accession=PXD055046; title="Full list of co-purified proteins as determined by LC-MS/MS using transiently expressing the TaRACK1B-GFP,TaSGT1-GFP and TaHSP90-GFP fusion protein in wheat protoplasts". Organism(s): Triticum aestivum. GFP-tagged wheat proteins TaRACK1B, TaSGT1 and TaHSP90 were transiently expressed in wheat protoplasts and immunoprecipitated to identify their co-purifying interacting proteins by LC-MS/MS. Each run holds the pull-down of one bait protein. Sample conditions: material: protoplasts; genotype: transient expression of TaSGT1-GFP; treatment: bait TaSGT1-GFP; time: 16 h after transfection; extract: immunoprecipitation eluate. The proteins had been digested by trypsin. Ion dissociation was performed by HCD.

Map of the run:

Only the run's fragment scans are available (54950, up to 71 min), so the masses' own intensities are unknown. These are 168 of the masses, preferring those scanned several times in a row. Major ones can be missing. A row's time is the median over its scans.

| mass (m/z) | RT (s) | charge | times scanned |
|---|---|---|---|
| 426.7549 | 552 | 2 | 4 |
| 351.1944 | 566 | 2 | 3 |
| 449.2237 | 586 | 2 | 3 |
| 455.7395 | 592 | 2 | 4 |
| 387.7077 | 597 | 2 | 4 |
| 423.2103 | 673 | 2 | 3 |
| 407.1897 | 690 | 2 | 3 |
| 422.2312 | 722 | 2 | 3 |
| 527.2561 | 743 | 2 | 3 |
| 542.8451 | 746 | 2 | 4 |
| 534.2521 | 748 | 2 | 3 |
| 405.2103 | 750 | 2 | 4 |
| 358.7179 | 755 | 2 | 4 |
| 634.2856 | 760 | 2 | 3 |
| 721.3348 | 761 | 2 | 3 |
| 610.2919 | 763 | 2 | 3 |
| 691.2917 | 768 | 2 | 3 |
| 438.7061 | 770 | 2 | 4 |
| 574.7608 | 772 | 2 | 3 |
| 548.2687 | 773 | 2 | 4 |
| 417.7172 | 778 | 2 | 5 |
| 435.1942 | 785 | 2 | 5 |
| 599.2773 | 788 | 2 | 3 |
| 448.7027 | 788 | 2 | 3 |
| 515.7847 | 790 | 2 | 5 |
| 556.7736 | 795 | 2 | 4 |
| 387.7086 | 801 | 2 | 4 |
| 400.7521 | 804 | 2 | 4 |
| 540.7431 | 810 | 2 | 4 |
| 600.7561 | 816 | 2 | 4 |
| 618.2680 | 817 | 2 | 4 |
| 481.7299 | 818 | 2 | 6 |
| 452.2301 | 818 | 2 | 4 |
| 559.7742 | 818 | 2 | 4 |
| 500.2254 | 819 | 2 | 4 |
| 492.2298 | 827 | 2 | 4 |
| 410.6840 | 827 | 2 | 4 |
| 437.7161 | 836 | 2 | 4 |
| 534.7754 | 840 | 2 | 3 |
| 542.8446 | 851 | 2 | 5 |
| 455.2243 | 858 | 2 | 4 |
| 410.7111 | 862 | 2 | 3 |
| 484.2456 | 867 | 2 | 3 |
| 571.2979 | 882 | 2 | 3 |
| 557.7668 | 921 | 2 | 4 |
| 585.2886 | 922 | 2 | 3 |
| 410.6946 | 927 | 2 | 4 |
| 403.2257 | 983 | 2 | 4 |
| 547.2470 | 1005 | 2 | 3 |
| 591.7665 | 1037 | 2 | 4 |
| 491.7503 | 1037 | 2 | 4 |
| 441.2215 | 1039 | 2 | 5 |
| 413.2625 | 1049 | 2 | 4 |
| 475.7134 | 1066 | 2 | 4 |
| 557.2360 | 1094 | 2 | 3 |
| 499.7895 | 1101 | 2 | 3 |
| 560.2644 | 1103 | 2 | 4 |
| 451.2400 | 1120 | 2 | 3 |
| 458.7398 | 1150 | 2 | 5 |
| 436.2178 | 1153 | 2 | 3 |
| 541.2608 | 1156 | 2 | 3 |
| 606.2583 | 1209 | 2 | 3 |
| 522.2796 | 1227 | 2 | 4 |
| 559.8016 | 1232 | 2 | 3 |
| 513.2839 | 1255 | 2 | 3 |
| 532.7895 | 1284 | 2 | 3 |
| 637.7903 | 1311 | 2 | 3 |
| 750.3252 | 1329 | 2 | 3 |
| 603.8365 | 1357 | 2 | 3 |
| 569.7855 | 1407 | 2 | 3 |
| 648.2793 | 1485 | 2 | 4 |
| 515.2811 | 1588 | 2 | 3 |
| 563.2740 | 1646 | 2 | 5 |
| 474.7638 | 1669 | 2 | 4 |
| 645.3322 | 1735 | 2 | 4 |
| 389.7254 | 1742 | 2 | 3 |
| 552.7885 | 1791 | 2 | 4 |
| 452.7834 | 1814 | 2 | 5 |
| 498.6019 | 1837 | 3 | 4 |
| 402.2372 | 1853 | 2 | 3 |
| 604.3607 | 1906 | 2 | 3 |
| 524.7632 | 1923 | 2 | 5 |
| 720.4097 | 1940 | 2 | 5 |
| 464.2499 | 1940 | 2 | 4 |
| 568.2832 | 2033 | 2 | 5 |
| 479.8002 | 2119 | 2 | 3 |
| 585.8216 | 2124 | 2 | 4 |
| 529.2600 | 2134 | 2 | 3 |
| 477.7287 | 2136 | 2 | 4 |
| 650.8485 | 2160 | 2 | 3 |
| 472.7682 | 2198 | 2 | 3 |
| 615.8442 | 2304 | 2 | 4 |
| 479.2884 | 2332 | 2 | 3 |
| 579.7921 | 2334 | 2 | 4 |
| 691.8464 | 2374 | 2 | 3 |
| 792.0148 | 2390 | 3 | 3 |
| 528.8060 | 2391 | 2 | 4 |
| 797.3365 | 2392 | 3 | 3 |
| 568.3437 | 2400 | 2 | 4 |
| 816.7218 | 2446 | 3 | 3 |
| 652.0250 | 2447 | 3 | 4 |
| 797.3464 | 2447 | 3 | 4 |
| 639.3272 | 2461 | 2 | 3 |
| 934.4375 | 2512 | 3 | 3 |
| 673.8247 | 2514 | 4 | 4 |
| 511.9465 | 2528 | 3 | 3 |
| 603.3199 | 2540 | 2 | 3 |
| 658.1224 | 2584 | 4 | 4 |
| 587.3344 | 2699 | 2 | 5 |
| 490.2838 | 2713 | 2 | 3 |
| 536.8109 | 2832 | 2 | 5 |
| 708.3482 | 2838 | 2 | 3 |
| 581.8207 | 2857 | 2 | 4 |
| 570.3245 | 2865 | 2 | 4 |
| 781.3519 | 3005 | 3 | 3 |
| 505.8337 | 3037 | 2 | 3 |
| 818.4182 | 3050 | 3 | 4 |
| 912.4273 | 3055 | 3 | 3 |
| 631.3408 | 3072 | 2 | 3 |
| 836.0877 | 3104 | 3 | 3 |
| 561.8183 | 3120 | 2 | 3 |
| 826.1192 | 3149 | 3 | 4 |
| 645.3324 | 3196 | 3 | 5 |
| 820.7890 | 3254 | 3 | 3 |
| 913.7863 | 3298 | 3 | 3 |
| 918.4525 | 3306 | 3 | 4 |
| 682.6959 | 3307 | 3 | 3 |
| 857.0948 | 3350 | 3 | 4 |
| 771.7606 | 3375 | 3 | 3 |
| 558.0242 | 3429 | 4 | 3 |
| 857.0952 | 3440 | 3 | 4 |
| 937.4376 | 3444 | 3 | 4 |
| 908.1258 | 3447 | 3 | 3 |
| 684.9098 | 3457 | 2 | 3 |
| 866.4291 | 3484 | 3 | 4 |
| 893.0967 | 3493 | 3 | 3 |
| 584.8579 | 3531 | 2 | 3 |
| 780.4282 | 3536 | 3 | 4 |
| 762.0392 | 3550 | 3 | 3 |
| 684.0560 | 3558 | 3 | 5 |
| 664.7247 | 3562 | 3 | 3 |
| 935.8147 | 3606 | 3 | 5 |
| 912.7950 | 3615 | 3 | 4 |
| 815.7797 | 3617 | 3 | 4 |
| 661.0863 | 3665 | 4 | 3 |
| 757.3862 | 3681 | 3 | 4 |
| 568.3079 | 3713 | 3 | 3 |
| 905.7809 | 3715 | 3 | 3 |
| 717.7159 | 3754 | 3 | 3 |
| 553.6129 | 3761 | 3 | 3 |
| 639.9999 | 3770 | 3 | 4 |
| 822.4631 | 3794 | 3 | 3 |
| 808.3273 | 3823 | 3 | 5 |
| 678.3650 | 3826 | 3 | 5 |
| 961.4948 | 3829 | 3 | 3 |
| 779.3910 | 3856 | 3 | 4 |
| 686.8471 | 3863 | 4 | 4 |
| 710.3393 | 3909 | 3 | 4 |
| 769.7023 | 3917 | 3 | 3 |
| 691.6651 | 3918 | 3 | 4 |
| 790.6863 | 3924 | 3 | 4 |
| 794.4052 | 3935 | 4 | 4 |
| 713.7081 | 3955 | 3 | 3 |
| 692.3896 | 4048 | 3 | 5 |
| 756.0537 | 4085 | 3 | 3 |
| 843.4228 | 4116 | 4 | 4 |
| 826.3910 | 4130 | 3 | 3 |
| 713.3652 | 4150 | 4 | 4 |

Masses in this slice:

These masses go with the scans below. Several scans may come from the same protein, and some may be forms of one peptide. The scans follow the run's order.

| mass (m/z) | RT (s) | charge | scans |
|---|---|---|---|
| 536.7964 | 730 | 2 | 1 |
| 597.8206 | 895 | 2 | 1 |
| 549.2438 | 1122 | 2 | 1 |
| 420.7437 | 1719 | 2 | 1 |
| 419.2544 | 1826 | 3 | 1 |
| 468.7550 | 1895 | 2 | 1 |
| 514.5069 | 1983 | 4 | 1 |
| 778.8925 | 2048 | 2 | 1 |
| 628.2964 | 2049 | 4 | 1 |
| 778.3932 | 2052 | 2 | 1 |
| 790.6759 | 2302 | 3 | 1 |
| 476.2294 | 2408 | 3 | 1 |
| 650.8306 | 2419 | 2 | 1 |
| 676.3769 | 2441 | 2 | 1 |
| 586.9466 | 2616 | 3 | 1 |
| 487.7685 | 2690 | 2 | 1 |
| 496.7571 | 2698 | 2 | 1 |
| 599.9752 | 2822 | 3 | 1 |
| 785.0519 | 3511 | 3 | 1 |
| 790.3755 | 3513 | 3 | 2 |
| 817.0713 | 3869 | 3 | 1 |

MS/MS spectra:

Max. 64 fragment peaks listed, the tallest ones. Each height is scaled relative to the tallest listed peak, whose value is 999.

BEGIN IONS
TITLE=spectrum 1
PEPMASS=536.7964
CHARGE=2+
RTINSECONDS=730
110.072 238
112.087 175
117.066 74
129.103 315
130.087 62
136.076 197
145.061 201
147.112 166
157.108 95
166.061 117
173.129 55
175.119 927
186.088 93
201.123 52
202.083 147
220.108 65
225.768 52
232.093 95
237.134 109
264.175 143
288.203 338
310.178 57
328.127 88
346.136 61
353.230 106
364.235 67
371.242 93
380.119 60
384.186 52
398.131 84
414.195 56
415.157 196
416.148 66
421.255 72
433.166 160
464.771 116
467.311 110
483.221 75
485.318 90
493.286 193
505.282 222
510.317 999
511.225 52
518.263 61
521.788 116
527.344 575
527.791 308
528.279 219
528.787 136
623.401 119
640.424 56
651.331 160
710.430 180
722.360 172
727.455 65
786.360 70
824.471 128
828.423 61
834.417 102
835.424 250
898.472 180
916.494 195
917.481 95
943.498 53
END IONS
Likeliest peptide: SGSNSIPVRR
Conf.: firm, 98%
Not ruled out: none found
Interpreted peaks: 112.087 imm(R-NH3), 117.066 a2, 145.061 b2, 157.108 y1-H2O, 173.129 int(SI-CO), 175.119 y1, 201.123 int(SI), 202.083 int(SN), 232.093 b3, 328.127 b4-H2O, 346.136 b4, 353.230 int(PVR), 364.235 y6 2+, 415.157 b5-H2O, 416.148 b5-NH3, 421.255 y7 2+, 433.166 b5, 464.771 y8 2+, 493.286 y9 2+, 510.317 y4-NH3, 527.344 y4, 527.791 prec-H2O 2+, 528.279 prec-NH3 2+, 623.401 y5-NH3, 640.424 y5, 710.430 y6-NH3, 727.455 y6, 824.471 y7-NH3, 898.472 b9

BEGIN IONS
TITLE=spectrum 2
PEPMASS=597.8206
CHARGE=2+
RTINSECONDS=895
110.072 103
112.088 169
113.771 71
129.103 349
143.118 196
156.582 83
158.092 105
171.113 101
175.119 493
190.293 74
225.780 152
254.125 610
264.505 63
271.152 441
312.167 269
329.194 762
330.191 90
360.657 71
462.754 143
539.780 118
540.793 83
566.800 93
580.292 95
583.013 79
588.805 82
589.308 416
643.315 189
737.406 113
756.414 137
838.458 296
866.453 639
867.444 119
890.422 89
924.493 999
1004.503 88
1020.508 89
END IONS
Likeliest peptide: NRPALGQEPGR
Conf.: firm, 99%
Not ruled out: none found
Interpreted peaks: 112.088 imm(R-NH3), 143.118 int(LG-CO), 158.092 y1-NH3, 171.113 int(LG), 175.119 y1, 254.125 b2-NH3, 271.152 b2, 312.167 y3-NH3, 329.194 y3, 462.754 y9 2+, 540.793 y10 2+, 589.308 prec-NH3 2+, 643.315 y6, 737.406 b7, 756.414 y7, 838.458 a8, 866.453 b8, 924.493 y9, 1020.508 b10

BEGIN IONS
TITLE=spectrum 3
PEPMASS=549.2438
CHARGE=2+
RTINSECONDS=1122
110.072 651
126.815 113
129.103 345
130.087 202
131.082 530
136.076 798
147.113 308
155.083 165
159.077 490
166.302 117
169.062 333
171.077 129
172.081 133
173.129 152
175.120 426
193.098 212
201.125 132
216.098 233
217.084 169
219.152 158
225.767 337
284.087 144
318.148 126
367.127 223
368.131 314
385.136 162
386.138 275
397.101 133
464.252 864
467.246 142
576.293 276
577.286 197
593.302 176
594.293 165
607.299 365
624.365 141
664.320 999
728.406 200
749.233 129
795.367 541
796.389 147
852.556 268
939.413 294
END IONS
Likeliest peptide: SAGSMGGGGNFR
Conf.: good, 90%
Not ruled out: none found
Interpreted peaks: 131.082 a2, 159.077 b2, 175.120 y1, 216.098 b3, 607.299 y6, 664.320 y7, 795.367 y8, 939.413 y10

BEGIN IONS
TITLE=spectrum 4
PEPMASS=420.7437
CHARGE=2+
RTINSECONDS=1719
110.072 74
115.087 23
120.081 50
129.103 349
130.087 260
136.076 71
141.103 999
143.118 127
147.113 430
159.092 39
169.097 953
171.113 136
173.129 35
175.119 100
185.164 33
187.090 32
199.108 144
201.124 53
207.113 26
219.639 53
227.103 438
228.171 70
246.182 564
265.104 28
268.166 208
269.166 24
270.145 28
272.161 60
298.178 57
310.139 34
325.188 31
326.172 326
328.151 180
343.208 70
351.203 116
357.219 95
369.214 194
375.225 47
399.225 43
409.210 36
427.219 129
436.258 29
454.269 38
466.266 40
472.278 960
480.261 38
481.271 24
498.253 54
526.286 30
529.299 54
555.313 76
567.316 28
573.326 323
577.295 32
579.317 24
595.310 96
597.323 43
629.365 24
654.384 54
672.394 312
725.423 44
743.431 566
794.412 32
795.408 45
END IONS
Likeliest peptide: PAVTPEVK
Conf.: firm, 99%
Not ruled out: none found
Interpreted peaks: 129.103 y1-H2O, 130.087 y1-NH3, 141.103 a2, 143.118 int(AV-CO), 147.113 y1, 169.097 b2, 171.113 int(AV), 173.129 int(VT-CO), 199.108 int(TP), 201.124 int(VT), 227.103 int(PE), 228.171 y2-H2O, 246.182 y2, 268.166 b3, 272.161 int(AVT), 298.178 int(VTP), 310.139 int(TPE-H2O), 326.172 int(PEV), 328.151 int(TPE), 351.203 b4-H2O, 369.214 b4, 375.225 y3, 427.219 int(VTPE), 454.269 y4-H2O, 466.266 b5, 472.278 y4, 555.313 y5-H2O, 567.316 a6, 573.326 y5, 577.295 b6-H2O, 595.310 b6, 654.384 y6-H2O, 672.394 y6, 725.423 y7-H2O, 743.431 y7

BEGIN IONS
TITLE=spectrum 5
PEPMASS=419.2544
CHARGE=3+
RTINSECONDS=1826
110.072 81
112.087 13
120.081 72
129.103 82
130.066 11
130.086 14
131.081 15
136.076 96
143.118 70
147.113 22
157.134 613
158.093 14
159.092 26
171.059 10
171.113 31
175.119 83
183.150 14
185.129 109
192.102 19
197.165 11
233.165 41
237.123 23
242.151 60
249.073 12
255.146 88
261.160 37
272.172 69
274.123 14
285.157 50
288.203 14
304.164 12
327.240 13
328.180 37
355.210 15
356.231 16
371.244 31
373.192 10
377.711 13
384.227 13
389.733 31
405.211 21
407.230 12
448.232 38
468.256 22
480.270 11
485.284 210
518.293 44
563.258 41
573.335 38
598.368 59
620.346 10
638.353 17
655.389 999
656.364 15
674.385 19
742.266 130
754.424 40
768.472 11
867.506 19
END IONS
Likeliest peptide: KLFIVHLTER
Conf.: good, 90%
Not ruled out: none found
Interpreted peaks: 110.072 imm(H), 112.087 imm(R-NH3), 120.081 imm(F), 158.093 y1-NH3, 175.119 y1, 304.164 y2, 328.180 y5 2+, 371.244 b3-H2O, 377.711 y6 2+, 405.211 y3, 518.293 y4, 754.424 y6, 867.506 y7

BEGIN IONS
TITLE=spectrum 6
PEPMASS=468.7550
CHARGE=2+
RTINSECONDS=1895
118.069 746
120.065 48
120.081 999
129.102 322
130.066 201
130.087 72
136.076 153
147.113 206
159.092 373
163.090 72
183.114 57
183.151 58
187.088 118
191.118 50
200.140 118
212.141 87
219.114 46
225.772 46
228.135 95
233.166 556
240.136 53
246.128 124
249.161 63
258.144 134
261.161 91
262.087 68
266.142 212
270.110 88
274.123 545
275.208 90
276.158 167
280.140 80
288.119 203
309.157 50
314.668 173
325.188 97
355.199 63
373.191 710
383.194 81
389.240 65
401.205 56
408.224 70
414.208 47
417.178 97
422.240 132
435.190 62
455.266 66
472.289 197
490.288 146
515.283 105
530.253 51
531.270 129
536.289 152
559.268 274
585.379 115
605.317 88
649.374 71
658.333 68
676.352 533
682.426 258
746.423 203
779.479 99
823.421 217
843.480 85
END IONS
Likeliest peptide: LFADTIEK
Conf.: firm, 99%
Not ruled out: none found
Interpreted peaks: 120.081 imm(F), 129.102 y1-H2O, 130.087 y1-NH3, 147.113 y1, 233.166 a2, 258.144 y2-H2O, 261.161 b2, 270.110 int(ADT-H2O), 276.158 y2, 288.119 int(ADT), 389.240 y3, 401.205 int(ADTI), 435.190 int(FADT), 490.288 y4, 605.317 y5, 676.352 y6, 823.421 y7

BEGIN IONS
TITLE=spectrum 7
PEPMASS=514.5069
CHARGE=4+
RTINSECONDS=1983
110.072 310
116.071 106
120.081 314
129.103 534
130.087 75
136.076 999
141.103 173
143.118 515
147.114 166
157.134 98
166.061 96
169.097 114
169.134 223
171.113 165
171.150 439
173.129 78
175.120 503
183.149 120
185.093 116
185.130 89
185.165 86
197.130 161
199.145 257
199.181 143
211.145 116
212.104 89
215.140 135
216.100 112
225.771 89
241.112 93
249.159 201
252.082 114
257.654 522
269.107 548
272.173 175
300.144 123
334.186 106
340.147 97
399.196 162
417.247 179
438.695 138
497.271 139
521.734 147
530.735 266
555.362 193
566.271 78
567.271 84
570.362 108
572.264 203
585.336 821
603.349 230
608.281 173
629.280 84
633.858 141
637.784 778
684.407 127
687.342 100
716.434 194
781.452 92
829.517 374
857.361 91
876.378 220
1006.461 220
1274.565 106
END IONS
Likeliest peptide: MHANLGHDPSVDPVAPLER
Conf.: firm, 99%
Not ruled out: none found
Interpreted peaks: 110.072 imm(H), 175.120 y1, 241.112 a2, 257.654 y4 2+, 269.107 b2, 340.147 b3, 417.247 y3, 438.695 b8 2+, 497.271 y4-NH3, 521.734 b10-H2O 2+, 530.735 b10 2+, 567.271 b5, 585.336 y5, 629.280 b12-NH3 2+, 637.784 b12 2+, 684.407 y6, 781.452 y7, 876.378 b8, 1274.565 b12

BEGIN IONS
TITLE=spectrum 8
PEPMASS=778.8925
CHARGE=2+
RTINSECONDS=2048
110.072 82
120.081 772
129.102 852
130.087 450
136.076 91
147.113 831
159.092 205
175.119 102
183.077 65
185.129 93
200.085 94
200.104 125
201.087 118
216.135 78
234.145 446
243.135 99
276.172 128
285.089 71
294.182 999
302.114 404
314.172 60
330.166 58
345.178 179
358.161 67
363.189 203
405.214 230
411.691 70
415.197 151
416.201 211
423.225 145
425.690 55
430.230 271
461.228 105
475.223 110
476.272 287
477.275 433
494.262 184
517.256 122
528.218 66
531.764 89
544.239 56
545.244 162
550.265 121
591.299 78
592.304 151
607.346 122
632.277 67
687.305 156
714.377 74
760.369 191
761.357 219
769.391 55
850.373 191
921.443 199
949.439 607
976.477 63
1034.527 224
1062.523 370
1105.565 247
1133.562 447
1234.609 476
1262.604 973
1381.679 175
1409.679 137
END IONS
Likeliest peptide: AQSERDYVLAEFK selected as M+1
Conf.: firm, 99%
Not ruled out: none found
Interpreted peaks: 120.081 imm(F), 129.102 y1-H2O, 130.087 y1-NH3, 136.076 imm(Y), 147.113 y1, 183.077 b2-NH3, 185.129 int(LA), 200.104 b2, 201.087 int(AE), 276.172 y2-H2O, 294.182 y2, 314.172 int(LAE), 405.214 y3-H2O, 423.225 y3, 425.690 b7 2+, 475.223 b8 2+, 494.262 y4, 531.764 b9 2+, 607.346 y5, 687.305 b6, 769.391 prec-H2O 2+, 850.373 b7, 921.443 a8, 949.439 b8, 1034.527 a9, 1062.523 b9, 1105.565 a10, 1133.562 b10, 1234.609 a11, 1262.604 b11, 1381.679 a12, 1409.679 b12

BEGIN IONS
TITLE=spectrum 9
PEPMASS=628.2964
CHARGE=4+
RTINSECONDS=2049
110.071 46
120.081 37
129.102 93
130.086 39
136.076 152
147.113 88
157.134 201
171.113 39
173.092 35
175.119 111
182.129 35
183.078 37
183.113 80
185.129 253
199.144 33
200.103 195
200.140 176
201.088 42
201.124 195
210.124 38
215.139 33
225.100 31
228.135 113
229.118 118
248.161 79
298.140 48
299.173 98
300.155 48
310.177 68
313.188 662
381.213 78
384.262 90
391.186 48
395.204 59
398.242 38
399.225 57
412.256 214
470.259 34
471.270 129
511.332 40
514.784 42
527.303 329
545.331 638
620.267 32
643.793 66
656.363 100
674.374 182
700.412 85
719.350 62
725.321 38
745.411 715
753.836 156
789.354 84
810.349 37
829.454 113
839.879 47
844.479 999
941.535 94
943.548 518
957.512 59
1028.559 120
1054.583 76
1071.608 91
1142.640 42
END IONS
Likeliest peptide: VPNHAAELTAGYYNLDDRDGYR
Conf.: good, 90%
Not ruled out: none found
Interpreted peaks: 110.071 imm(H), 136.076 imm(Y), 175.119 y1, 391.186 y6 2+, 395.204 y3, 643.793 y10 2+, 719.350 b7, 725.321 y11 2+, 753.836 y12 2+, 789.354 y13 2+, 839.879 y14 2+
Probable co-eluting peptide: LAQVVAEPSLTK (2+), giving 147.113 y1, 185.129 b2, 248.161 y2, 313.188 b3, 412.256 b4, 545.331 y5, 674.374 y6, 745.411 y7, 844.479 y8, 943.548 y9, 1071.608 y10, 1142.640 y11

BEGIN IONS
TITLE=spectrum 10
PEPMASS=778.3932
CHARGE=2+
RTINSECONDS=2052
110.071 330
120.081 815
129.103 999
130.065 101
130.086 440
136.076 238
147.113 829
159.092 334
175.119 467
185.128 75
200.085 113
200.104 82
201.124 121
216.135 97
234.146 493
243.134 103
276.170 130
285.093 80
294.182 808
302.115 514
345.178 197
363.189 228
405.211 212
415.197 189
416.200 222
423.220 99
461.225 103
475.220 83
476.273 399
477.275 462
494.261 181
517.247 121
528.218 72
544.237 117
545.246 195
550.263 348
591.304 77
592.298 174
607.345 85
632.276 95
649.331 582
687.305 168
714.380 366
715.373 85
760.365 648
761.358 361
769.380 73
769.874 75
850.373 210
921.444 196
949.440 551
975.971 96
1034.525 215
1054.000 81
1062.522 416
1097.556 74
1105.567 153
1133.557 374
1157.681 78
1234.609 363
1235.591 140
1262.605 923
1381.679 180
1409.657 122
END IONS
Likeliest peptide: AQSERDYVLAEFK
Conf.: firm, 99%
Not ruled out: none found
Interpreted peaks: 120.081 imm(F), 129.103 y1-H2O, 130.086 y1-NH3, 136.076 imm(Y), 147.113 y1, 200.104 b2, 276.170 y2-H2O, 294.182 y2, 405.211 y3-H2O, 423.220 y3, 475.220 b8 2+, 494.261 y4, 607.345 y5, 687.305 b6, 769.380 prec-H2O 2+, 769.874 prec-NH3 2+, 850.373 b7, 921.444 a8, 949.440 b8, 1034.525 a9, 1062.522 b9, 1105.567 a10, 1133.557 b10, 1234.609 a11, 1262.605 b11, 1381.679 a12, 1409.657 b12

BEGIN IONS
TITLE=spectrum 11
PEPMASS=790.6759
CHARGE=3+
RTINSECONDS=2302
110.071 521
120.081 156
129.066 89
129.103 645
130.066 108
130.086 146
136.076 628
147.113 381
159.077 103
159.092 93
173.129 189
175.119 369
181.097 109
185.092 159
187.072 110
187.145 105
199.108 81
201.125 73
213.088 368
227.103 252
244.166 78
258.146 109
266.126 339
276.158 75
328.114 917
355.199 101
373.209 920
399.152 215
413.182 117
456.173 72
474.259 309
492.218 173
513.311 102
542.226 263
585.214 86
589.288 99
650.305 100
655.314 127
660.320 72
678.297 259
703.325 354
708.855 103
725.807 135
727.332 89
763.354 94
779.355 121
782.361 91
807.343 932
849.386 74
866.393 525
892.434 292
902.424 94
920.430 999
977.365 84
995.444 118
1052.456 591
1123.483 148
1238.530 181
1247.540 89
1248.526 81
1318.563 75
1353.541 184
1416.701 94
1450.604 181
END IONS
Likeliest peptide: AGHPEWELPDDAGEYNDTPEK
Conf.: firm, 99%
Not ruled out: none found
Interpreted peaks: 110.071 imm(H), 129.066 b2, 129.103 y1-H2O, 130.066 y2-NH3 2+, 130.086 y1-NH3, 136.076 imm(Y), 147.113 y1, 159.077 int(DA-CO), 159.092 imm(W), 181.097 int(TP-H2O), 185.092 int(PD-CO), 187.072 int(DA), 199.108 int(TP), 213.088 int(PD), 227.103 int(PE), 258.146 y2-H2O, 266.126 b3, 276.158 y2, 328.114 int(PDD), 355.199 y3-H2O, 373.209 y3, 399.152 int(PDDA), 413.182 int(PEW), 456.173 int(PDDAG), 474.259 y4, 492.218 b5, 542.226 int(PEWE), 585.214 int(PDDAGE), 589.288 y5, 650.305 a6, 655.314 int(PEWEL), 678.297 b6, 703.325 y6, 725.807 y13 2+, 779.355 a7, 807.343 b7, 866.393 y7, 892.434 a8, 902.424 b8-H2O, 920.430 b8, 995.444 y8, 1052.456 y9, 1123.483 y10, 1238.530 y11, 1247.540 b11, 1318.563 b12, 1353.541 y12, 1450.604 y13

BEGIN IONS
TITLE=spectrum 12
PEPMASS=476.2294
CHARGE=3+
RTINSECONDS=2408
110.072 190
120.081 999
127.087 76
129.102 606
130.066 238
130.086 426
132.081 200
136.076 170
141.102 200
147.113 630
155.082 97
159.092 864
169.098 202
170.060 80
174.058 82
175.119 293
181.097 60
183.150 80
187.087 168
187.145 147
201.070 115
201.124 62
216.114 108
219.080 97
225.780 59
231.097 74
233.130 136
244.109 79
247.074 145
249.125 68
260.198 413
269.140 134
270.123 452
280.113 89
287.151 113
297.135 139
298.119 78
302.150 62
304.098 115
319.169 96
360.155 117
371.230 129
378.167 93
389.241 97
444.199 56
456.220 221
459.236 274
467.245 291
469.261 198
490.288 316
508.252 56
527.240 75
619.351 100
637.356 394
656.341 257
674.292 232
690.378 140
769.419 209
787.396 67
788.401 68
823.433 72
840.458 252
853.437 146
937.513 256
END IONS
Likeliest peptide: MDGWPALSIHGDK
Conf.: firm, 99%
Not ruled out: none found
Interpreted peaks: 110.072 imm(H), 129.102 y1-H2O, 130.086 y1-NH3, 147.113 y1, 159.092 imm(W), 219.080 a2, 247.074 b2, 304.098 b3, 456.220 y4, 469.261 y9 2+, 656.341 y6, 769.419 y7, 823.433 y8-NH3, 840.458 y8, 937.513 y9

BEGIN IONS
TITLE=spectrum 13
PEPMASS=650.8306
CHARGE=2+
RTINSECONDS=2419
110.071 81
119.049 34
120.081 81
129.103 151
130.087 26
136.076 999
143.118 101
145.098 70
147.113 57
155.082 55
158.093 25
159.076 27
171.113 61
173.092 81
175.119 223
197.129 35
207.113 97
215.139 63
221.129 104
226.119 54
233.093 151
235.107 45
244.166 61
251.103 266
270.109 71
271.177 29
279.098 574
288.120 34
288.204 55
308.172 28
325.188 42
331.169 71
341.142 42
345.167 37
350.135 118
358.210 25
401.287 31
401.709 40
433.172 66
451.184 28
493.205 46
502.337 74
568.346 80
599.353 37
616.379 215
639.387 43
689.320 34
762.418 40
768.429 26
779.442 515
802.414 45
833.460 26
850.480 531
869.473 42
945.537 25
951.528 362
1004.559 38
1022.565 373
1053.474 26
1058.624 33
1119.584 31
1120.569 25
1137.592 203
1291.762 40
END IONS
Likeliest peptide: YDATAYNTILR
Conf.: firm, 99%
Not ruled out: none found
Interpreted peaks: 136.076 imm(Y), 145.098 int(AT-CO), 155.082 int(AT-H2O), 158.093 y1-NH3, 173.092 int(AT), 175.119 y1, 197.129 int(TI-H2O), 207.113 int(AY-CO), 215.139 int(TI), 235.107 int(AY), 251.103 a2, 270.109 int(DAT-H2O), 271.177 y2-NH3, 279.098 b2, 288.120 int(DAT), 288.204 y2, 350.135 b3, 401.287 y3, 433.172 b4-H2O, 451.184 b4, 502.337 y4, 599.353 y5-NH3, 616.379 y5, 762.418 y6-NH3, 779.442 y6, 833.460 y7-NH3, 850.480 y7, 951.528 y8, 1004.559 y9-H2O, 1022.565 y9, 1119.584 y10-H2O, 1120.569 y10-NH3, 1137.592 y10

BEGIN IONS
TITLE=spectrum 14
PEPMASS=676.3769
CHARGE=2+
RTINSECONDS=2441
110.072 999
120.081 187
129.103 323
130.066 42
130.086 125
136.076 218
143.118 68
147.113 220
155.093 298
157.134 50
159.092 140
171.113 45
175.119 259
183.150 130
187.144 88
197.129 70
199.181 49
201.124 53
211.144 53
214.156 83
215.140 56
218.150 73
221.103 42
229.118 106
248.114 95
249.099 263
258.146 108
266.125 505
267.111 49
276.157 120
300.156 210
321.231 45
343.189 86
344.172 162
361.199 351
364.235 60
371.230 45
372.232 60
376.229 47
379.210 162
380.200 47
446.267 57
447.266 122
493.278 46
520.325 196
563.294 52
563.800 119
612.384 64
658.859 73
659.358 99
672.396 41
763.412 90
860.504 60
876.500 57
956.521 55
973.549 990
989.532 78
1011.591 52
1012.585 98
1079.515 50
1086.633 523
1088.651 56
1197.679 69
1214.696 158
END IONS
Likeliest peptide: HQLPIQDFVVR
Conf.: firm, 99%
Not ruled out: none found
Interpreted peaks: 110.072 imm(H), 120.081 imm(F), 175.119 y1, 183.150 int(LP-CO), 211.144 int(LP), 248.114 b2-H2O, 249.099 b2-NH3, 266.125 b2, 361.199 b3-H2O, 379.210 b3, 520.325 y4, 763.412 y6, 876.500 y7, 956.521 y8-NH3, 973.549 y8, 1086.633 y9, 1214.696 y10

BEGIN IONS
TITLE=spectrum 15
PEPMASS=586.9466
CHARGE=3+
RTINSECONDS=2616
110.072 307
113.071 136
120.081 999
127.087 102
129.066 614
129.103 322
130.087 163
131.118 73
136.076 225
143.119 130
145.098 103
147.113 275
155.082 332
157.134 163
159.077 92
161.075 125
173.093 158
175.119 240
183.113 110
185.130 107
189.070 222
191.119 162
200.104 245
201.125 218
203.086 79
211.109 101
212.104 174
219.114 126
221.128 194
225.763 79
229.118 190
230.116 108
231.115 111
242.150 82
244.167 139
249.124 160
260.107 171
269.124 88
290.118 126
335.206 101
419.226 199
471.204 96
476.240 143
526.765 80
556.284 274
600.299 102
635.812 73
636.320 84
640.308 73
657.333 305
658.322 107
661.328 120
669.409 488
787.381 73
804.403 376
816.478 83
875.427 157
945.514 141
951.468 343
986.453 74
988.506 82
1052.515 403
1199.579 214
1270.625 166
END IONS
Likeliest peptide: AGATGMAFTFFTHSNAK
Conf.: firm, 99%
Not ruled out: none found
Interpreted peaks: 110.072 imm(H), 120.081 imm(F), 129.066 b2, 129.103 y1-H2O, 130.087 y1-NH3, 145.098 int(AT-CO), 147.113 y1, 155.082 int(AT-H2O), 159.077 int(TG), 161.075 int(GM-CO), 173.093 int(AT), 189.070 int(GM), 191.119 int(AF-CO), 200.104 b3, 201.125 y2-NH3, 203.086 int(MA), 212.104 int(GAT-H2O), 219.114 int(AF), 221.128 int(FT-CO), 230.116 int(GAT), 231.115 int(FT-H2O), 249.124 int(FT), 260.107 int(GMA), 290.118 int(TGM), 419.226 y4, 471.204 b6-H2O, 476.240 y8 2+, 526.765 y9 2+, 556.284 y5, 600.299 y10 2+, 635.812 y11 2+, 640.308 y6-NH3, 657.333 y6, 787.381 y7-NH3, 804.403 y7, 951.468 y8, 1052.515 y9, 1199.579 y10, 1270.625 y11

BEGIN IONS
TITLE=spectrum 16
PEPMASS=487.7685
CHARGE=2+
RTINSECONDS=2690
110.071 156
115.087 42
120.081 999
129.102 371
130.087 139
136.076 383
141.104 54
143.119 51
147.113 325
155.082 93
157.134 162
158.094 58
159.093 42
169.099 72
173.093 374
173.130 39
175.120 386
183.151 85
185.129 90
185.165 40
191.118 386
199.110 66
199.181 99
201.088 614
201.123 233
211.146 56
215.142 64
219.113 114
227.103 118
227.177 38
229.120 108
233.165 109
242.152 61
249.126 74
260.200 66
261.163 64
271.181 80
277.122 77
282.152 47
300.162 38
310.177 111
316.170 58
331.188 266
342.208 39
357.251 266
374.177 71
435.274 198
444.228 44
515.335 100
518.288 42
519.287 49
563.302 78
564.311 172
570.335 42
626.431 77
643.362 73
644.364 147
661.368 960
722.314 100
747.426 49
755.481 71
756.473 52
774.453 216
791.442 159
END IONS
Likeliest peptide: AELPEFLR
Conf.: good, 85%
Not ruled out: none found
Interpreted peaks: 120.081 imm(F), 158.094 y1-NH3, 173.093 a2, 175.120 y1, 183.151 int(LP-CO), 199.110 int(PE-CO), 201.088 b2, 211.146 int(LP), 227.103 int(PE), 271.181 y2-NH3, 331.188 y5 2+, 435.274 y3, 564.311 y4, 643.362 y5-H2O, 661.368 y5, 774.453 y6

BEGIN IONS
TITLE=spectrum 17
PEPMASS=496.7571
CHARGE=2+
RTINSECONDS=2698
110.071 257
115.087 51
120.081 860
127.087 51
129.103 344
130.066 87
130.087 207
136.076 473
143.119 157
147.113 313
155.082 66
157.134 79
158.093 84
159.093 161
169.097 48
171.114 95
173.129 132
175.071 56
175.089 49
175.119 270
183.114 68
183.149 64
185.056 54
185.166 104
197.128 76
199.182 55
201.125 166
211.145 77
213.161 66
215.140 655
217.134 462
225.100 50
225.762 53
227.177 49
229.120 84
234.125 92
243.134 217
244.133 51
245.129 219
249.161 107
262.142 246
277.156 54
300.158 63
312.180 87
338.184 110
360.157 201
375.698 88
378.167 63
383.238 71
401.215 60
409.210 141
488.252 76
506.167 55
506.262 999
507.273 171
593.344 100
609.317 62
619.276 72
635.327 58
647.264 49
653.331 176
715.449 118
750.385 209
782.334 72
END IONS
Likeliest peptide: LEPFPFDK
Conf.: firm, 99%
Not ruled out: none found
Interpreted peaks: 120.081 imm(F), 129.103 y1-H2O, 130.087 y1-NH3, 147.113 y1, 215.140 a2, 217.134 int(PF-CO), 243.134 b2, 244.133 y2-H2O, 245.129 int(PF), 262.142 y2, 360.157 int(PFD), 375.698 y6 2+, 409.210 y3, 488.252 y4-H2O, 506.262 y4, 635.327 y5-H2O, 653.331 y5, 750.385 y6

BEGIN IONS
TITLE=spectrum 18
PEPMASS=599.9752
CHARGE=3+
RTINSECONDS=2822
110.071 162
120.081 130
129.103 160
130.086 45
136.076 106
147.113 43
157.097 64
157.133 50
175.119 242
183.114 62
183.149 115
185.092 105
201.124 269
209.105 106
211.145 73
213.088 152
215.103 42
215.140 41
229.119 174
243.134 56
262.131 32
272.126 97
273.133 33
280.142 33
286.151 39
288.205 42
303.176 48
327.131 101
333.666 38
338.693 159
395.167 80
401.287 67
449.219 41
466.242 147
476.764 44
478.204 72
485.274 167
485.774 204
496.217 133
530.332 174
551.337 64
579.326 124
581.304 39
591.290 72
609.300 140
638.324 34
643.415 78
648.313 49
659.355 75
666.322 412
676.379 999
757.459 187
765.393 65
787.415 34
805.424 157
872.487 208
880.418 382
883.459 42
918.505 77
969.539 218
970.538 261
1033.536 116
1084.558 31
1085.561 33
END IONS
Likeliest peptide: HAADTLGVDLEPLYQR
Conf.: firm, 99%
Not ruled out: none found
Interpreted peaks: 110.071 imm(H), 129.103 int(GV-CO), 136.076 imm(Y), 157.097 int(GV), 175.119 y1, 183.149 int(PL-CO), 209.105 b2, 211.145 int(PL), 215.103 int(VD), 215.140 int(TL), 243.134 int(LE), 262.131 b3-H2O, 272.126 int(GVD), 280.142 b3, 286.151 y2-NH3, 303.176 y2, 333.666 b7 2+, 338.693 y5 2+, 395.167 b4, 449.219 y3-NH3, 466.242 y3, 478.204 b5-H2O, 496.217 b5, 579.326 y4, 581.304 a6, 591.290 b6-H2O, 609.300 b6, 638.324 a7, 648.313 b7-H2O, 659.355 y5-NH3, 666.322 b7, 676.379 y5, 765.393 b8, 787.415 y6-H2O, 805.424 y6, 880.418 b9, 918.505 y7, 1033.536 y8
Probable co-eluting peptide: IDPDNIEILR (2+), giving 229.119 b2, 288.205 y2, 401.287 y3, 530.332 y4, 643.415 y5, 757.459 y6, 872.487 y7, 969.539 y8

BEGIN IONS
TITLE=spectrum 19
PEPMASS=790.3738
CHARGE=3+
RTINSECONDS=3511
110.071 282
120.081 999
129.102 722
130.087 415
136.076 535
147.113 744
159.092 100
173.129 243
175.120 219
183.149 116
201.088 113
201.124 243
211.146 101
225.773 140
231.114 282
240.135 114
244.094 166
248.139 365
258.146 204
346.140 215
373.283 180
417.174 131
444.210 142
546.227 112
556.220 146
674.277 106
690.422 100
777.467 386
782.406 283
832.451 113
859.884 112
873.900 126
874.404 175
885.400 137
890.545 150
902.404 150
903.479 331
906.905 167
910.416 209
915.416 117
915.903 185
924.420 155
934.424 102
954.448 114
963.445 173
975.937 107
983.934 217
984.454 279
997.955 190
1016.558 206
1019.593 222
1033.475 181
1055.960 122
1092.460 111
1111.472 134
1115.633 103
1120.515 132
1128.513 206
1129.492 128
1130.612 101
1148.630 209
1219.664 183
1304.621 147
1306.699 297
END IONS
Likeliest peptide: unknown

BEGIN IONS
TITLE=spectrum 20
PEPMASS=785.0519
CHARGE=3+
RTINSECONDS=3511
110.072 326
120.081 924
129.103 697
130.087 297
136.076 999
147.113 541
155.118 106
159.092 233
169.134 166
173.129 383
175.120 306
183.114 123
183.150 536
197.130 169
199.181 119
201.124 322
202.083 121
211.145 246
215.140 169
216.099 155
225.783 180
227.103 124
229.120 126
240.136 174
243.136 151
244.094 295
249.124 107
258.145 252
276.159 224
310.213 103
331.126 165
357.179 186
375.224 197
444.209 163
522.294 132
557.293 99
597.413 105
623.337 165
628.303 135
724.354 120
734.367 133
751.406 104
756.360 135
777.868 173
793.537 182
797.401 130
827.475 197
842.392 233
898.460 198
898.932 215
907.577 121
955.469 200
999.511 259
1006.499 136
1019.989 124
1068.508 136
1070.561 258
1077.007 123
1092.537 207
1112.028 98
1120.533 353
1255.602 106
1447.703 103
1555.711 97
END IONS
Likeliest peptide: unassigned

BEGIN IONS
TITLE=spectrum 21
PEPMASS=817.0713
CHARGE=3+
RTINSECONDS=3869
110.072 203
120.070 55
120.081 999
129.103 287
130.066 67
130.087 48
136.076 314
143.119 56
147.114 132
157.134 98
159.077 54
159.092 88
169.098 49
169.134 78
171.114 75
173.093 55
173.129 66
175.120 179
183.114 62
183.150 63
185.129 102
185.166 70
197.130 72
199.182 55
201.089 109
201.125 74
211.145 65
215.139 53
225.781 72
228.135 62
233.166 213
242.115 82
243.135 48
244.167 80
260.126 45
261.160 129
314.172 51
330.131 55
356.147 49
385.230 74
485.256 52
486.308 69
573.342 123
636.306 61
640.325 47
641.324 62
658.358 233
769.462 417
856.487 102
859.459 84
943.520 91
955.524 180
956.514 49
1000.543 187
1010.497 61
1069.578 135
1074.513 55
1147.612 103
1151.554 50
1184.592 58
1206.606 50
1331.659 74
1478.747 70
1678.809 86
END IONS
Likeliest peptide: SATVNYALYDGFFGSSPVSPTLR
Conf.: firm, 99%
Not ruled out: none found
Interpreted peaks: 120.081 imm(F), 136.076 imm(Y), 157.134 int(AL-CO), 159.077 b2, 169.134 int(PV-CO), 173.093 int(AT), 173.129 int(TV-CO), 175.120 y1, 183.114 int(TV-H2O), 185.129 int(AL), 197.130 int(PV), 201.125 int(TV), 215.139 int(TL), 242.115 b3-H2O, 260.126 b3, 385.230 y7 2+, 486.308 y4, 573.342 y5, 636.306 b6, 769.462 y7, 856.487 y8, 943.520 y9, 1000.543 y10, 1147.612 y11

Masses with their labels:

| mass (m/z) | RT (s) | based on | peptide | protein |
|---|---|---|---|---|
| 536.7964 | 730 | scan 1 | SGSNSIPVRR | RNA helicase (A0A9R1JWI0) |
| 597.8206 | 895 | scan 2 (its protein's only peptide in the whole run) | NRPALGQEPGR | RRM domain-containing protein (A0A9R1DZL7) (rests on one peptide) |
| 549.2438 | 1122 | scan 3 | SAGSMGGGGNFR | RNA helicase (A0A9R1JWI0) |
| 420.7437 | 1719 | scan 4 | PAVTPEVK | S1 motif domain-containing protein (A0A9R1EPM2) |
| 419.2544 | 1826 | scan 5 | KLFIVHLTER | Pre-mRNA cleavage factor Im 25 kDa subunit (A0A9R1F0N3) |
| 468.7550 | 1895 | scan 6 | LFADTIEK | S1 motif domain-containing protein (A0A9R1EPM2) |
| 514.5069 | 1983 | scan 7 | MHANLGHDPSVDPVAPLER | BMY1 |
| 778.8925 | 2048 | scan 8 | AQSERDYVLAEFK selected as M+1 | RNA helicase (A0A9R1JWI0) |
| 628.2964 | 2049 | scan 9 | VPNHAAELTAGYYNLDDRDGYR | BMY1 |
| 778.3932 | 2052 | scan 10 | AQSERDYVLAEFK | RNA helicase (A0A9R1JWI0) |
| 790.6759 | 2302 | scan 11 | AGHPEWELPDDAGEYNDTPEK | BMY1 |
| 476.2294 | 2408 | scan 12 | MDGWPALSIHGDK | RNA helicase (A0A9R1JWI0) |
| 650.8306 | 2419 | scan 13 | YDATAYNTILR | BMY1 |
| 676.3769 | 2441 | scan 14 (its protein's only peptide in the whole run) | HQLPIQDFVVR | Aspartyl aminopeptidase (A0A9R1HVX8) (rests on one peptide) |
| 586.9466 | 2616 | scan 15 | AGATGMAFTFFTHSNAK | RNA helicase (A0A9R1JWI0) |
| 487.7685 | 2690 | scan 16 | AELPEFLR | Glycosyltransferase (A0A9R1KET0) |
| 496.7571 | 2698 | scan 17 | LEPFPFDK | BMY1 |
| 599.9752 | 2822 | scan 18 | HAADTLGVDLEPLYQR | S1 motif domain-containing protein (A0A9R1EPM2) |
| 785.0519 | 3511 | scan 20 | not assigned | - |
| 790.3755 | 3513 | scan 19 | not assigned | - |
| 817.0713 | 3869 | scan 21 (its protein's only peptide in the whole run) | SATVNYALYDGFFGSSPVSPTLR | Chalcone-flavonone isomerase family protein (A0A3B5ZN57) (rests on one peptide) |

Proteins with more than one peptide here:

- Scans 1, 3, 8, 10, 12 and 15: 5 peptides of RNA helicase (LOC123071901, A0A9R1JWI0). These scans cover residues 421-446, 493-509, 535-546 and 563-572 of its 574 residues.
- Scans 4, 6 and 18: 3 peptides of S1 motif domain-containing protein (CAMPLR22A2D_LOCUS735, A0A9R1EPM2). These scans cover residues 115-130, 179-186 and 298-305 of its 339 residues.
- Scans 7, 9, 11, 13 and 17: 5 peptides of Beta-amylase Tri a 17 (BMY1, P93594). These scans cover residues 222-242, 303-324, 384-394, 439-457 and 475-482 of its 503 residues.